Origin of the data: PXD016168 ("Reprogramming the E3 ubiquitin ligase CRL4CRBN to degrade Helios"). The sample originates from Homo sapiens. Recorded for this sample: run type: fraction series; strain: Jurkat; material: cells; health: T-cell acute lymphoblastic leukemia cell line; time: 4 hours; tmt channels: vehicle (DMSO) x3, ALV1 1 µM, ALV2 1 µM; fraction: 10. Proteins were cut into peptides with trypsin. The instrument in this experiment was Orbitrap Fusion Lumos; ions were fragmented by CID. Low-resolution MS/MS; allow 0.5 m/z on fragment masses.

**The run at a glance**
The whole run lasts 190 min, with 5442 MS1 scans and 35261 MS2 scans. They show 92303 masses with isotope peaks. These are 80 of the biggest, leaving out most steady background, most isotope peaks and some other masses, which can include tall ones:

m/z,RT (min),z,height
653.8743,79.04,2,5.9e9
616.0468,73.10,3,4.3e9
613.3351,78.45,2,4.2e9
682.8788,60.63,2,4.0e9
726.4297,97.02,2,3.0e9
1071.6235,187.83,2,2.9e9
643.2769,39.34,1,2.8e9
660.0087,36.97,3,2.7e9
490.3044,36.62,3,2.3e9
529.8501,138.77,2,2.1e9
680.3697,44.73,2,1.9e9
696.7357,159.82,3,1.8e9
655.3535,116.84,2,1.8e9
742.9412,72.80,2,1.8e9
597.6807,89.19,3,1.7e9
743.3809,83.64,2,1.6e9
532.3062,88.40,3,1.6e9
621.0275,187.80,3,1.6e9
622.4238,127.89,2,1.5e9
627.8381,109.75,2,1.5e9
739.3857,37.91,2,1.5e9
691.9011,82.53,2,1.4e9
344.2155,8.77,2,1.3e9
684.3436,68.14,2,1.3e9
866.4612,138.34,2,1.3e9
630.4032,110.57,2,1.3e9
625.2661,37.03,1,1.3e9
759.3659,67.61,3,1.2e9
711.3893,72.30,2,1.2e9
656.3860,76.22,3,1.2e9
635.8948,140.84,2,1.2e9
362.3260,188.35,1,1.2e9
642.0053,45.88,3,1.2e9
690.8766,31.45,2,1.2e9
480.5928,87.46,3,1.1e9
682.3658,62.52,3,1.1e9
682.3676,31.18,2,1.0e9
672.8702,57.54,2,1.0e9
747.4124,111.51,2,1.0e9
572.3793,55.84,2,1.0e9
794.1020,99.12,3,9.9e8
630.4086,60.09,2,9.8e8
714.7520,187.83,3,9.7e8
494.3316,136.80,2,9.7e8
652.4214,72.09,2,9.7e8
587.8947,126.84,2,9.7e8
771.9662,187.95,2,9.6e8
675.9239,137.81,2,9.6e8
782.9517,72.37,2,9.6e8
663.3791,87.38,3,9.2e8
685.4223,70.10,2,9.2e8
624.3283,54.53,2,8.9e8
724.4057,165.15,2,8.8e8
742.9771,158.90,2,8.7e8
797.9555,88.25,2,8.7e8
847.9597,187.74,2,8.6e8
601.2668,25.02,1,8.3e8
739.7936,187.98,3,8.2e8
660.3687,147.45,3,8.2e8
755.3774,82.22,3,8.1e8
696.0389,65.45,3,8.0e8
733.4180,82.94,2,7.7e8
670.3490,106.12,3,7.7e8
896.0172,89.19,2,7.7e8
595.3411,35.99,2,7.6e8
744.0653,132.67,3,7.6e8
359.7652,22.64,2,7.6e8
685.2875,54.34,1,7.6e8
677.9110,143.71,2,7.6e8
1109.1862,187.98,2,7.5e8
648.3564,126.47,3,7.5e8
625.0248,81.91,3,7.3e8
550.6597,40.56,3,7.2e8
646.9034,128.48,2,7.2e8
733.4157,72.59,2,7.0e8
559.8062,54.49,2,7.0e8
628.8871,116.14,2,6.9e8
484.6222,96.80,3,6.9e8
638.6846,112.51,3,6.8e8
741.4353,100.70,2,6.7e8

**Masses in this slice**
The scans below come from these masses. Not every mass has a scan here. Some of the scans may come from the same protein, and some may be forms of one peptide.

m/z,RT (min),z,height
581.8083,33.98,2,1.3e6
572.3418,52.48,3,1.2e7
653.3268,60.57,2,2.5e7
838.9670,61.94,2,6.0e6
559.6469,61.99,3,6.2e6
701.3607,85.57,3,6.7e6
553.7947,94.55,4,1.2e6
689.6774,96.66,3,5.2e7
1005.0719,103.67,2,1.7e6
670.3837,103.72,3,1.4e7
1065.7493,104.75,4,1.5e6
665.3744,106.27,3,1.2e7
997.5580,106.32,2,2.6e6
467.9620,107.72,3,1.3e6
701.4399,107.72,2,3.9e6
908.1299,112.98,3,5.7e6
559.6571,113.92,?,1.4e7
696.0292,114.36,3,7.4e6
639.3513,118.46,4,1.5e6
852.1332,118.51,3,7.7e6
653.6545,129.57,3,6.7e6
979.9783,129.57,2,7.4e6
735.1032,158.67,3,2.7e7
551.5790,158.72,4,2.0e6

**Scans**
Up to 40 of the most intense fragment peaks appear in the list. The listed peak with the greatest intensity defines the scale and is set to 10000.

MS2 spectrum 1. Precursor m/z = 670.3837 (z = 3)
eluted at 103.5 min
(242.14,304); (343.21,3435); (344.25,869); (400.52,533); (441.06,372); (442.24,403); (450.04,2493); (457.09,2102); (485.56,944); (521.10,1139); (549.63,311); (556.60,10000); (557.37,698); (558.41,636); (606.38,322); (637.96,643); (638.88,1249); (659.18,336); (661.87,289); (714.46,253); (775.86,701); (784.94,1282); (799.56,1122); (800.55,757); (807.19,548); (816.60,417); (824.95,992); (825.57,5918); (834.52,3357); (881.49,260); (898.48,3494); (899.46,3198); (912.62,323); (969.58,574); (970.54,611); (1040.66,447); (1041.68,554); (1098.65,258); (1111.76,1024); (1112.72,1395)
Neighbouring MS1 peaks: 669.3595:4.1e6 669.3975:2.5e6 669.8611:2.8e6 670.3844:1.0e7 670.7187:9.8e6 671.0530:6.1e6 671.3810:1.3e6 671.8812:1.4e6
Fragment matches: 343.21 (y3); 442.24 (y4); 714.46 (y7); 898.48 (y9); 450.04 (y9^2); 969.58 (y10); 485.56 (y10^2); 549.63 (y11^2); 558.41 (b3); 799.56 (b5); 912.62 (b6); 457.09 (b6^2); 1040.66 (b7); 521.10 (b7^2); 1111.76 (b8); 556.60 (b8^2); 881.49 (y9-NH3); 824.95 (b14-H2O^2)
Best hit: (+229.16)-SLQLQLQAPSGNTVPAR, probability 0.99

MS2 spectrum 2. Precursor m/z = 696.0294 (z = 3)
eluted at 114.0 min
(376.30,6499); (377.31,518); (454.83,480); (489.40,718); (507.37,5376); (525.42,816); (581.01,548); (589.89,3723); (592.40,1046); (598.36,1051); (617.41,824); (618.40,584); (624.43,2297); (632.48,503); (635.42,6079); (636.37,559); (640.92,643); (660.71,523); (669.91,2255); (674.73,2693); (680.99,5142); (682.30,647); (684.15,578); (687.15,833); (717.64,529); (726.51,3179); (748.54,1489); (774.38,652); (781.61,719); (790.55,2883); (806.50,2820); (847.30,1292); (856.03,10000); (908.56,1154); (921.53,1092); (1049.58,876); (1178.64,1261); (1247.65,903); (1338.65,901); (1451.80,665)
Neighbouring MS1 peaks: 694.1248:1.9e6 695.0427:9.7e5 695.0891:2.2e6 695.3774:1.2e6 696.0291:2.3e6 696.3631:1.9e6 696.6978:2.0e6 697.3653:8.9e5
Fragment matches: 376.30 (y1); 507.37 (y2); 635.42 (y3); 748.54 (y4); 908.56 (y5); 454.83 (y5^2); 640.92 (y8^2); 592.40 (b3); 806.50 (b5); 921.53 (b6); 1049.58 (b7); 525.42 (b7^2); 1178.64 (b8); 589.89 (b8^2); 1338.65 (b9); 669.91 (b9^2); 1451.80 (b10); 726.51 (b10^2); 790.55 (b11^2); 856.03 (b12^2); 489.40 (y2-H2O); 617.41 (y3-H2O); 581.01 (b8-H2O^2); 660.71 (b9-H2O^2); 717.64 (b10-H2O^2); 781.61 (b11-H2O^2); 377.31 (y1 M+1); 636.37 (y3 M+1)
Best hit: (+229.16)-SFQTLDQEC(+57.02)IQMK(+229.16), probability 0.99

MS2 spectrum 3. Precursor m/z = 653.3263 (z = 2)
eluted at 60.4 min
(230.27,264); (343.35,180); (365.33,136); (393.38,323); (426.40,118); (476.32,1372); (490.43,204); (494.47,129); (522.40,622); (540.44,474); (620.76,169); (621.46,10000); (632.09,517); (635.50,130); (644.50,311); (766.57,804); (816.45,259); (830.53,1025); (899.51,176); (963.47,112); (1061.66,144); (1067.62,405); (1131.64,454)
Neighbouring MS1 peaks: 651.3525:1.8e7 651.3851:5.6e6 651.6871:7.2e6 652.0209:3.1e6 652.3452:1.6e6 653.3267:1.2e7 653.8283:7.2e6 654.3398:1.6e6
Fragment matches: 476.32 (y3); 816.45 (y6); 963.47 (y7); 343.35 (b1); 490.43 (b2); 830.53 (b5); 1131.64 (b7); 644.50 (p-H2O^2)
Best hit: (+229.16)-LM(+15.99)PQDWDR, probability 0.99

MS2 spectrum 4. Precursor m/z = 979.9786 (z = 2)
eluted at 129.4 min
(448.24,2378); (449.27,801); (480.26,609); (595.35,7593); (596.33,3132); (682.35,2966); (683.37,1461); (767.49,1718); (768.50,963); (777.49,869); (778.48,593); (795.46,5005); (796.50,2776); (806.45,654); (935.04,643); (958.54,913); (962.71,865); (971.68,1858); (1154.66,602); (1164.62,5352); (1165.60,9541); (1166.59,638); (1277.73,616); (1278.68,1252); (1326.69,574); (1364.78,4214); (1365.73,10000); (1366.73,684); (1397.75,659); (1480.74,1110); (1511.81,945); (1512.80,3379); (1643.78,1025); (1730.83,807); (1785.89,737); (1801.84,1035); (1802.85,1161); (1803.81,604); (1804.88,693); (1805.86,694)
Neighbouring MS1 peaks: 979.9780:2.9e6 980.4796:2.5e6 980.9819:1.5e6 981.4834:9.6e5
Fragment matches: 448.24 (y3); 806.45 (y7); 1164.62 (y10); 1277.73 (y11); 1364.78 (y12); 480.26 (b2); 595.35 (b3); 682.35 (b4); 795.46 (b5); 1511.81 (b12); 777.49 (b5-H2O); 767.49 (a5); 1643.78 (a13); 449.27 (y3 M+1); 596.33 (b3 M+1); 683.37 (b4 M+1); 796.50 (b5 M+1)
Best hit: (+229.16)-SYDSLPNFTAADC(+57.02)LR, probability 0.90

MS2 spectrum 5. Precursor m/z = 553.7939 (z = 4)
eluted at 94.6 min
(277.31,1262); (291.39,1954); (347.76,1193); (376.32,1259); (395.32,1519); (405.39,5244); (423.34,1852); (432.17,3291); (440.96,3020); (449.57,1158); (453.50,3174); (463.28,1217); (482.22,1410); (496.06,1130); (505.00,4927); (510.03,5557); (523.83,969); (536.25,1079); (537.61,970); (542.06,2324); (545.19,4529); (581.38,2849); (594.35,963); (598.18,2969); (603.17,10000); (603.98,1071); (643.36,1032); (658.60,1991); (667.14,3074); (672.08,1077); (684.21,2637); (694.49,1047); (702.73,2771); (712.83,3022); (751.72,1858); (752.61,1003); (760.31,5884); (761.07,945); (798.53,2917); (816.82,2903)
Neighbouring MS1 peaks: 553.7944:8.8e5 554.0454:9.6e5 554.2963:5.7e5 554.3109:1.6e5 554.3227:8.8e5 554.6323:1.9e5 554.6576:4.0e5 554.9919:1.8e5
Fragment matches: 376.32 (y1); 453.50 (y5^2); 510.03 (y6^2); 603.17 (y7^2); 667.14 (y8^2); 702.73 (y9^2); 760.31 (y10^2); 816.82 (y11^2); 482.22 (b2); 581.38 (b3); 291.39 (b3^2); 694.49 (b4); 347.76 (b4^2); 405.39 (b5^2); 440.96 (b6^2); 505.00 (b7^2); 598.18 (b8^2)
Best hit: (+229.16)-HDVLDAQWLYDNHK(+229.16), probability 0.99

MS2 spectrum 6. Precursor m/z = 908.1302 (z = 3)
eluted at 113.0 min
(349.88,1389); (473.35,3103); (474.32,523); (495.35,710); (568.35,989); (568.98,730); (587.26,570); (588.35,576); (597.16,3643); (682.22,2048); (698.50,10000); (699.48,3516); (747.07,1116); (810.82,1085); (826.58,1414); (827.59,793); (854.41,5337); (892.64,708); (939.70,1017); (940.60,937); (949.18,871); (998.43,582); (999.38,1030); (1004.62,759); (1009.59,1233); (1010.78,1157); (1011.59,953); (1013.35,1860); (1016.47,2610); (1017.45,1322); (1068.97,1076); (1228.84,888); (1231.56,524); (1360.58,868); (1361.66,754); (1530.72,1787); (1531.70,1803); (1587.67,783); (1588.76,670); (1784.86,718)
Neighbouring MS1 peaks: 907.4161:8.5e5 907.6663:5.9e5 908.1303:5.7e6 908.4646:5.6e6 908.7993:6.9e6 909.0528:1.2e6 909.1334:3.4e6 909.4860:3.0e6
Fragment matches: 473.35 (y2); 698.50 (y4); 349.88 (y4^2); 826.58 (y5); 939.70 (y6); 568.35 (y8^2); 597.16 (y9^2); 682.22 (y11^2); 810.82 (y13^2); 854.41 (y14^2); 1068.97 (y18^2); 587.26 (b5); 1016.47 (b9); 1231.56 (b11); 1360.58 (b12); 1530.72 (b14); 1587.67 (b15); 892.64 (b17^2); 949.18 (b18^2); 1013.35 (b19^2); 998.43 (b9-H2O); 999.38 (b9-NH3); 699.48 (y4 M+1); 827.59 (y5 M+1); 1017.45 (b9 M+1); 1361.66 (b12 M+1); 1531.70 (b14 M+1); 1588.76 (b15 M+1)
Best hit: EDNDLDSQVSQEGLGPVLQPQPK(+229.16), probability 0.99

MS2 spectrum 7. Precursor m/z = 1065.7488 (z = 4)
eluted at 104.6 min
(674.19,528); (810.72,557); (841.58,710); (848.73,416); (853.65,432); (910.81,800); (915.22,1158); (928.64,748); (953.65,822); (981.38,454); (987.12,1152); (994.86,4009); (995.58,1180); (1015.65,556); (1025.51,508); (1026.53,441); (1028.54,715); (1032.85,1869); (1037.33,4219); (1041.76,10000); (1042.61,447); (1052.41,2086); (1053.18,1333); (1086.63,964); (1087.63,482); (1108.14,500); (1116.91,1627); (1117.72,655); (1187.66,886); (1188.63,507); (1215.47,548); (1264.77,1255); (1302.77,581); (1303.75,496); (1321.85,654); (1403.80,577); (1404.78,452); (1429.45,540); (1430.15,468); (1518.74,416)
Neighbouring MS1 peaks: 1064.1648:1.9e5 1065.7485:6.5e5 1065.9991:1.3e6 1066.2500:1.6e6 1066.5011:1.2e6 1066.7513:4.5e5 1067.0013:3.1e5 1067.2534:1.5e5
Fragment matches: 674.19 (y11^2); 994.86 (y18^2); 1052.41 (y19^2); 1116.91 (y20^2); 915.22 (y24^3); 1429.45 (y25^2); 987.12 (y26^3); 928.64 (b7); 1015.65 (b8); 1086.63 (b9); 1187.66 (b10); 1302.77 (b11); 1403.80 (b12); 1518.74 (b13); 1215.47 (y22-H3PO4^2); 1087.63 (b9 M+1); 1188.63 (b10 M+1); 1303.75 (b11 M+1); 1404.78 (b12 M+1)
Best hit: (+229.16)-SPVQEASSATDTDTNS(+79.97)QEDPADTASVSSLSLSTGHTK(+229.16), probability 0.45; else (+229.16)-SPVQEASSATDTDT(+79.97)NSQEDPADTASVSSLSLSTGHTK(+229.16), probability 0.15; else (+229.16)-SPVQEASSATDT(+79.97)DTNSQEDPADTASVSSLSLSTGHTK(+229.16), probability 0.05
Positional isomers that this scan does not fully resolve.

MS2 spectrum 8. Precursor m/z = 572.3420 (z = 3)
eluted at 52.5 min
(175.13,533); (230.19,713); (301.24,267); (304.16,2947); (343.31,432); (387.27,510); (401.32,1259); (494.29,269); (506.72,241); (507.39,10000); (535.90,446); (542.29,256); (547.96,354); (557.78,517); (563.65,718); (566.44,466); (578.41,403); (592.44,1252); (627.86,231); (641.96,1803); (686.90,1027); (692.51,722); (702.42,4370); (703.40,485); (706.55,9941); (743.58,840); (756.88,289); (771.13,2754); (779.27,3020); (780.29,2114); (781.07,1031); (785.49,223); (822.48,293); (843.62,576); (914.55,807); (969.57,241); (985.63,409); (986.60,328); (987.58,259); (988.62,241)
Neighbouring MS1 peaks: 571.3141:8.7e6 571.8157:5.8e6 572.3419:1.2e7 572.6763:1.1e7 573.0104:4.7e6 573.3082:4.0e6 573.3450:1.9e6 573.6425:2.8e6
Fragment matches: 175.13 (y1); 304.16 (y2); 702.42 (y6); 914.55 (y8); 686.90 (y10^2); 343.31 (b1); 401.32 (b3^2); 507.39 (b5^2); 535.90 (b6^2); 592.44 (b7^2); 641.96 (b8^2); 706.55 (b9^2); 771.13 (b10^2); 703.40 (y6 M+1)
Best hit: (+229.16)-ITK(+229.16)PDGIVEER, probability 0.99

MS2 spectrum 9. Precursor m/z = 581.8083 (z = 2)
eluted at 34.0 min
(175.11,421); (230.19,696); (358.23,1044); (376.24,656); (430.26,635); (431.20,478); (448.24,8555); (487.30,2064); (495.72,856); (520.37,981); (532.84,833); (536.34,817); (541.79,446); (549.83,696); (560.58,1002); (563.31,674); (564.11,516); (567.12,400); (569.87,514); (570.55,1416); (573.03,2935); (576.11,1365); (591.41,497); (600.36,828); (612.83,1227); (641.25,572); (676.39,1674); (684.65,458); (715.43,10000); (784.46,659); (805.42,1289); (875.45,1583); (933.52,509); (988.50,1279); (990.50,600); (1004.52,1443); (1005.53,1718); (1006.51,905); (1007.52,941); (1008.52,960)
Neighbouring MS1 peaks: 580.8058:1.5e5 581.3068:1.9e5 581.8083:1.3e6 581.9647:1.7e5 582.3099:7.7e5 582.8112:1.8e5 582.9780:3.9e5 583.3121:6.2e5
Fragment matches: 175.11 (y1); 448.24 (y3); 563.31 (y4); 676.39 (y5); 805.42 (y6); 358.23 (b1); 487.30 (b2); 600.36 (b3); 715.43 (b4); 875.45 (b5); 988.50 (b6); 430.26 (y3-H2O); 573.03 (p-H2O^2)
Best hit: (+229.16)-QELDC(+57.02)LR, probability 0.99

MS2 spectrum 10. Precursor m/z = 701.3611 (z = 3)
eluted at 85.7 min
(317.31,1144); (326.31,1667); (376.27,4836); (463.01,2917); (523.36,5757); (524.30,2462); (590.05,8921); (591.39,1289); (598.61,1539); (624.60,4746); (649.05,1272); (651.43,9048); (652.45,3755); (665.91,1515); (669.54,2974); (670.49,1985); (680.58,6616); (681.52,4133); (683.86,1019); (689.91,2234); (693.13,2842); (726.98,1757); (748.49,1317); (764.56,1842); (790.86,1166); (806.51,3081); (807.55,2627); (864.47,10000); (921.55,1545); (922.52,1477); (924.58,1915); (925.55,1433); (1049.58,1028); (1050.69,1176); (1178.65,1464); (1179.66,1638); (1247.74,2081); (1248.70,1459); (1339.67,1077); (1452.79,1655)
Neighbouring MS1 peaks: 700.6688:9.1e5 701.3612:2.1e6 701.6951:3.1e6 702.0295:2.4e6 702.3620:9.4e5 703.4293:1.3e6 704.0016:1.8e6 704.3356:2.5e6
Relative to scan 2, the neutral mass is about 16.00 Da heavier. The peaks in common include scan 2's b5, b6, b7, b8, b8^2, b11^2 and y1. Shifted by that mass, divided by the ion's charge: scan 2's y2 to 523.36, y3 to 651.43, y4 to 764.56, y5 to 924.58, y5^2 to 463.01.
Fragment matches: 376.27 (y1); 523.36 (y2); 651.43 (y3); 326.31 (y3^2); 764.56 (y4); 924.58 (y5); 463.01 (y5^2); 591.39 (y7^2); 649.05 (y8^2); 317.31 (b1); 806.51 (b5); 921.55 (b6); 1049.58 (b7); 1178.65 (b8); 590.05 (b8^2); 790.86 (b11^2); 524.30 (y2 M+1); 652.45 (y3 M+1); 925.55 (y5 M+1)
Best hit: (+229.16)-SFQTLDQEC(+57.02)IQM(+15.99)K(+229.16), probability 0.99

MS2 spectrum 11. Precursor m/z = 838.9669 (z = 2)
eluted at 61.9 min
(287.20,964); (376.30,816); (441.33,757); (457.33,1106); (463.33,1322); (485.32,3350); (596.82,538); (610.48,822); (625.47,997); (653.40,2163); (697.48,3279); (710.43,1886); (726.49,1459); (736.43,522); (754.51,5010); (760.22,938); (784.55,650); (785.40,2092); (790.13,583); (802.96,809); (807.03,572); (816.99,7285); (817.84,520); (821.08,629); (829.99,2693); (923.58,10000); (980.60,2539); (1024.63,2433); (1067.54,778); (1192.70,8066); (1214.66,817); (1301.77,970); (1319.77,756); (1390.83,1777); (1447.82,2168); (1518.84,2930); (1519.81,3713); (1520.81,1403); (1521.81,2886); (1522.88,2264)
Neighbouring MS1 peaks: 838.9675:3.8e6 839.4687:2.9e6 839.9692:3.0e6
Fragment matches: 376.30 (y1); 463.33 (y2); 610.48 (y3); 697.48 (y4); 923.58 (y6); 1024.63 (y7); 1192.70 (y9); 596.82 (y9^2); 1390.83 (y11); 287.20 (b1); 485.32 (b3); 653.40 (b5); 754.51 (b6); 980.60 (b8); 1067.54 (b9); 1214.66 (b10); 1301.77 (b11); 736.43 (b6-H2O); 457.33 (a3); 625.47 (a5); 726.49 (a6); 829.99 (p-H2O^2)
Best hit: (+229.16)-GPTPATPESFSK(+229.16), probability 0.99

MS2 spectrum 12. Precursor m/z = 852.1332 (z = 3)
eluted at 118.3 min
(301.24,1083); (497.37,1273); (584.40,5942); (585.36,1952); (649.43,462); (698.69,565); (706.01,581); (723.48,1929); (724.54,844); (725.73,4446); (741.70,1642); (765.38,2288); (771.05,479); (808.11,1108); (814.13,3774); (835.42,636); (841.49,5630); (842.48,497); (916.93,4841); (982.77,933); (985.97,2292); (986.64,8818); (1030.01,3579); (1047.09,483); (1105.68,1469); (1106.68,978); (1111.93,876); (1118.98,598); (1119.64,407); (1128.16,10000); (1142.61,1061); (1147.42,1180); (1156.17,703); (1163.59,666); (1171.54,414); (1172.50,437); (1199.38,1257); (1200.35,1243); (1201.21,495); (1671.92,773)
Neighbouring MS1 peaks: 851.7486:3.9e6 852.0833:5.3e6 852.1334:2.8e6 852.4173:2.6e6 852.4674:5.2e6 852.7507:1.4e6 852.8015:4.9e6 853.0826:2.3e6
Fragment matches: 584.40 (y5); 725.73 (y13^2); 916.93 (y17^2); 301.24 (b1); 723.48 (b5); 1105.68 (b9); 985.97 (b17^2); 1142.61 (b20^2); 1119.64 (y10-NH3); 497.37 (y4 or b3); 1030.01 (y19^2 or b18^2); 585.36 (y5 M+1); 724.54 (b5 M+1); 1106.68 (b9 M+1)
Best hit: (+229.16)-APVPEPGLDLSLSPRPDSPQPR, probability 0.90

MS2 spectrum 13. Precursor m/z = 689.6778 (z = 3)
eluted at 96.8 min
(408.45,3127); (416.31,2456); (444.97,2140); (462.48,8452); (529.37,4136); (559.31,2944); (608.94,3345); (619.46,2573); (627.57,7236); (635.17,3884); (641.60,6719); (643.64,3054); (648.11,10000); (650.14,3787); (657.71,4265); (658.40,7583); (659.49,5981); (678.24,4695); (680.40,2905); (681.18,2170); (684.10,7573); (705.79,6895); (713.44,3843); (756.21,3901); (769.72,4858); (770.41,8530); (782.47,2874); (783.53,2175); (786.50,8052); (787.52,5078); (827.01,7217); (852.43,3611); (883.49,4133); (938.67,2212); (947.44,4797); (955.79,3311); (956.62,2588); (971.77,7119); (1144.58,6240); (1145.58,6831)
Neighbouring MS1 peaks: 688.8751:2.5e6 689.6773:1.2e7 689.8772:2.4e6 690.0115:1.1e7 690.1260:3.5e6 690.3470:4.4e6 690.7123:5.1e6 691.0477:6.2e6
Fragment matches: 416.31 (y3); 529.37 (y4); 658.40 (y5); 786.50 (y6); 462.48 (y7^2); 643.64 (y10^2); 782.47 (b4); 1144.58 (b7); 641.60 (b8^2); 705.79 (b9^2); 769.72 (b10^2); 947.44 (b13^2); 787.52 (y6 M+1)
Best hit: (+229.16)-LEYFSC(+57.02)DHQELLQR, probability 0.99

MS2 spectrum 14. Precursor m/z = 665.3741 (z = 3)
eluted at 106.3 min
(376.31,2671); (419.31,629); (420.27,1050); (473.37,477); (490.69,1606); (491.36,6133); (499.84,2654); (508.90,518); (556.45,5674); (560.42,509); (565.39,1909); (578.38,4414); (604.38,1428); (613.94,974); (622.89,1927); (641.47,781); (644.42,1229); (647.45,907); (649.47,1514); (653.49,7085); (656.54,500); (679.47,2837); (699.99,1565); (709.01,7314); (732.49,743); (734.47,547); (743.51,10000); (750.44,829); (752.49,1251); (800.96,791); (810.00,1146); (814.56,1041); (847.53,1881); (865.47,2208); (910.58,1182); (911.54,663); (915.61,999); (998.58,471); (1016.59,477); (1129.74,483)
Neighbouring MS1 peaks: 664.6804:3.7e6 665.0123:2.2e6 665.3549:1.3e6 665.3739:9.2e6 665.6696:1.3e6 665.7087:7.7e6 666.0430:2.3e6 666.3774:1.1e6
Fragment matches: 376.31 (y1); 491.36 (y2); 578.38 (y3); 679.47 (y4); 750.44 (y5); 865.47 (y6); 647.45 (y10^2); 604.38 (b4); 814.56 (b6); 915.61 (b7); 1016.59 (b8); 508.90 (b8^2); 1129.74 (b9); 565.39 (b9^2); 622.89 (b10^2); 709.01 (b12^2); 752.49 (b13^2); 810.00 (b14^2); 473.37 (y2-H2O); 560.42 (y3-H2O); 732.49 (y5-H2O); 847.53 (y6-H2O); 998.58 (b8-H2O); 499.84 (b8-H2O^2); 556.45 (b9-H2O^2); 613.94 (b10-H2O^2); 649.47 (b11-H2O^2); 699.99 (b12-H2O^2); 743.51 (b13-H2O^2); 800.96 (b14-H2O^2)
Best hit: (+229.16)-SVSTPLTTLDATSDK(+229.16), probability 0.99

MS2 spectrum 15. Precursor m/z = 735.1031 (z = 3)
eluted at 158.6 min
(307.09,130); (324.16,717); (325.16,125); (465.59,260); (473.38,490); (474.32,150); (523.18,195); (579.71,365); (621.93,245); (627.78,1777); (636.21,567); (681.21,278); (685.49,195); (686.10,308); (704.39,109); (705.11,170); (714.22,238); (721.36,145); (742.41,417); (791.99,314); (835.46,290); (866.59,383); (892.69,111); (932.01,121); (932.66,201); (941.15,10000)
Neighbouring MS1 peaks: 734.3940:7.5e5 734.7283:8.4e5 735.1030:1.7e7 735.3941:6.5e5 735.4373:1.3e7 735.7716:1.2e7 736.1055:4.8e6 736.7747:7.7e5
Fragment matches: 473.38 (y2); 465.59 (y4^2); 579.71 (y6^2); 636.21 (y7^2); 742.41 (y9^2); 835.46 (y11^2); 627.78 (y13^3); 324.16 (b2); 721.36 (b6); 474.32 (y2 M+1)
Best hit: YC(+57.02)PNSVLVIIDVK(+229.16)PK(+229.16), probability 0.99

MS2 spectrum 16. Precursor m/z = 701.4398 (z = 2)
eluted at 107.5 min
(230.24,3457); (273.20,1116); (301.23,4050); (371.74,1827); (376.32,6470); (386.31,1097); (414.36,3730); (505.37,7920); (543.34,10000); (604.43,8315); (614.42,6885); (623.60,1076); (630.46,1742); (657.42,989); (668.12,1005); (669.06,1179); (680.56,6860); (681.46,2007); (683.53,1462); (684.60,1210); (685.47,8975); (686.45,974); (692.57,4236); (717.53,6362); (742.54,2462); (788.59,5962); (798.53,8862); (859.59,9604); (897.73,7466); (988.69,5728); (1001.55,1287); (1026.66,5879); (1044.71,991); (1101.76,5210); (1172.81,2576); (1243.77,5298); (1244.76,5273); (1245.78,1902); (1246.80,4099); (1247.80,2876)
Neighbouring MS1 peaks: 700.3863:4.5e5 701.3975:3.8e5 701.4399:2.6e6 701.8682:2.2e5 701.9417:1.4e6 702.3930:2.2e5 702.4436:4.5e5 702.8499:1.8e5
Fragment matches: 376.32 (y1); 505.37 (y2); 604.43 (y3); 717.53 (y4); 788.59 (y5); 859.59 (y6); 988.69 (y7); 1101.76 (y8); 301.23 (b1); 414.36 (b2); 543.34 (b3); 614.42 (b4); 685.47 (b5); 798.53 (b6); 897.73 (b7); 1026.66 (b8); 273.20 (a1); 386.31 (a2); 657.42 (a5); 692.57 (p-H2O^2); 686.45 (b5 M+1)
Best hit: (+229.16)-ALEAALVEK(+229.16), probability 0.99

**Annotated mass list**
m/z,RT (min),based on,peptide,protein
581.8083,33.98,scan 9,(+229.16)-QELDC(+57.02)LR,CENPF
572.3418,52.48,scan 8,(+229.16)-ITK(+229.16)PDGIVEER,HAX1
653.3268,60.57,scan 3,(+229.16)-LM(+15.99)PQDWDR,CDC73
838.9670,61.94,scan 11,(+229.16)-GPTPATPESFSK(+229.16),CENPF
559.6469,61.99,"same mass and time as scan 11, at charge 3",(+229.16)-GPTPATPESFSK(+229.16),CENPF
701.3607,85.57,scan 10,(+229.16)-SFQTLDQEC(+57.02)IQM(+15.99)K(+229.16),CENPF
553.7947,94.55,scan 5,(+229.16)-HDVLDAQWLYDNHK(+229.16),DKC1
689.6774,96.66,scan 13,(+229.16)-LEYFSC(+57.02)DHQELLQR,CENPF
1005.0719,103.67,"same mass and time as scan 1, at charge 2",(+229.16)-SLQLQLQAPSGNTVPAR,AP1G2
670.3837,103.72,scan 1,(+229.16)-SLQLQLQAPSGNTVPAR,AP1G2
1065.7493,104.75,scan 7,(+229.16)-SPVQEASSATDTDTNS(+79.97)QEDPADTASVSSLSLSTGHTK(+229.16) (only a guess),"FAM91A1, if the peptide is right"
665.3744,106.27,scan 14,(+229.16)-SVSTPLTTLDATSDK(+229.16),QSER1
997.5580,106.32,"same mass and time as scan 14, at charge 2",(+229.16)-SVSTPLTTLDATSDK(+229.16),QSER1
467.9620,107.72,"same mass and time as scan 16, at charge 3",(+229.16)-ALEAALVEK(+229.16),CENPF
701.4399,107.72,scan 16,(+229.16)-ALEAALVEK(+229.16),CENPF
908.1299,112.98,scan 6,EDNDLDSQVSQEGLGPVLQPQPK(+229.16),HAX1
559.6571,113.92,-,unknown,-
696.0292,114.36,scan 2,(+229.16)-SFQTLDQEC(+57.02)IQMK(+229.16),CENPF
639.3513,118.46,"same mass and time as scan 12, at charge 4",(+229.16)-APVPEPGLDLSLSPRPDSPQPR,PPP1R35
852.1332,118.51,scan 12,(+229.16)-APVPEPGLDLSLSPRPDSPQPR,PPP1R35
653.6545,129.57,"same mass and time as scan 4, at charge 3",(+229.16)-SYDSLPNFTAADC(+57.02)LR,FAM91A1
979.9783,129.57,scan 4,(+229.16)-SYDSLPNFTAADC(+57.02)LR,FAM91A1
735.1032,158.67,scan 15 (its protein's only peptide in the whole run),YC(+57.02)PNSVLVIIDVK(+229.16)PK(+229.16),PSMD7 (rests on one peptide)
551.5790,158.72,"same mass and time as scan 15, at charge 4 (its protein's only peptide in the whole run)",YC(+57.02)PNSVLVIIDVK(+229.16)PK(+229.16),PSMD7 (rests on one peptide)

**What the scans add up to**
- Scans 2, 9, 10, 11, 13 and 16: 5 peptides of Centromere protein F (CENPF, P49454). These scans cover residues 406-418, 1593-1599, 1846-1859, 2092-2100 and 2944-2955 of its 3114 residues.
- Scans 6 and 8: 2 peptides of HCLS1-associated protein X-1 (HAX1, O00165). These scans cover residues 183-205 and 216-226 of its 279 residues.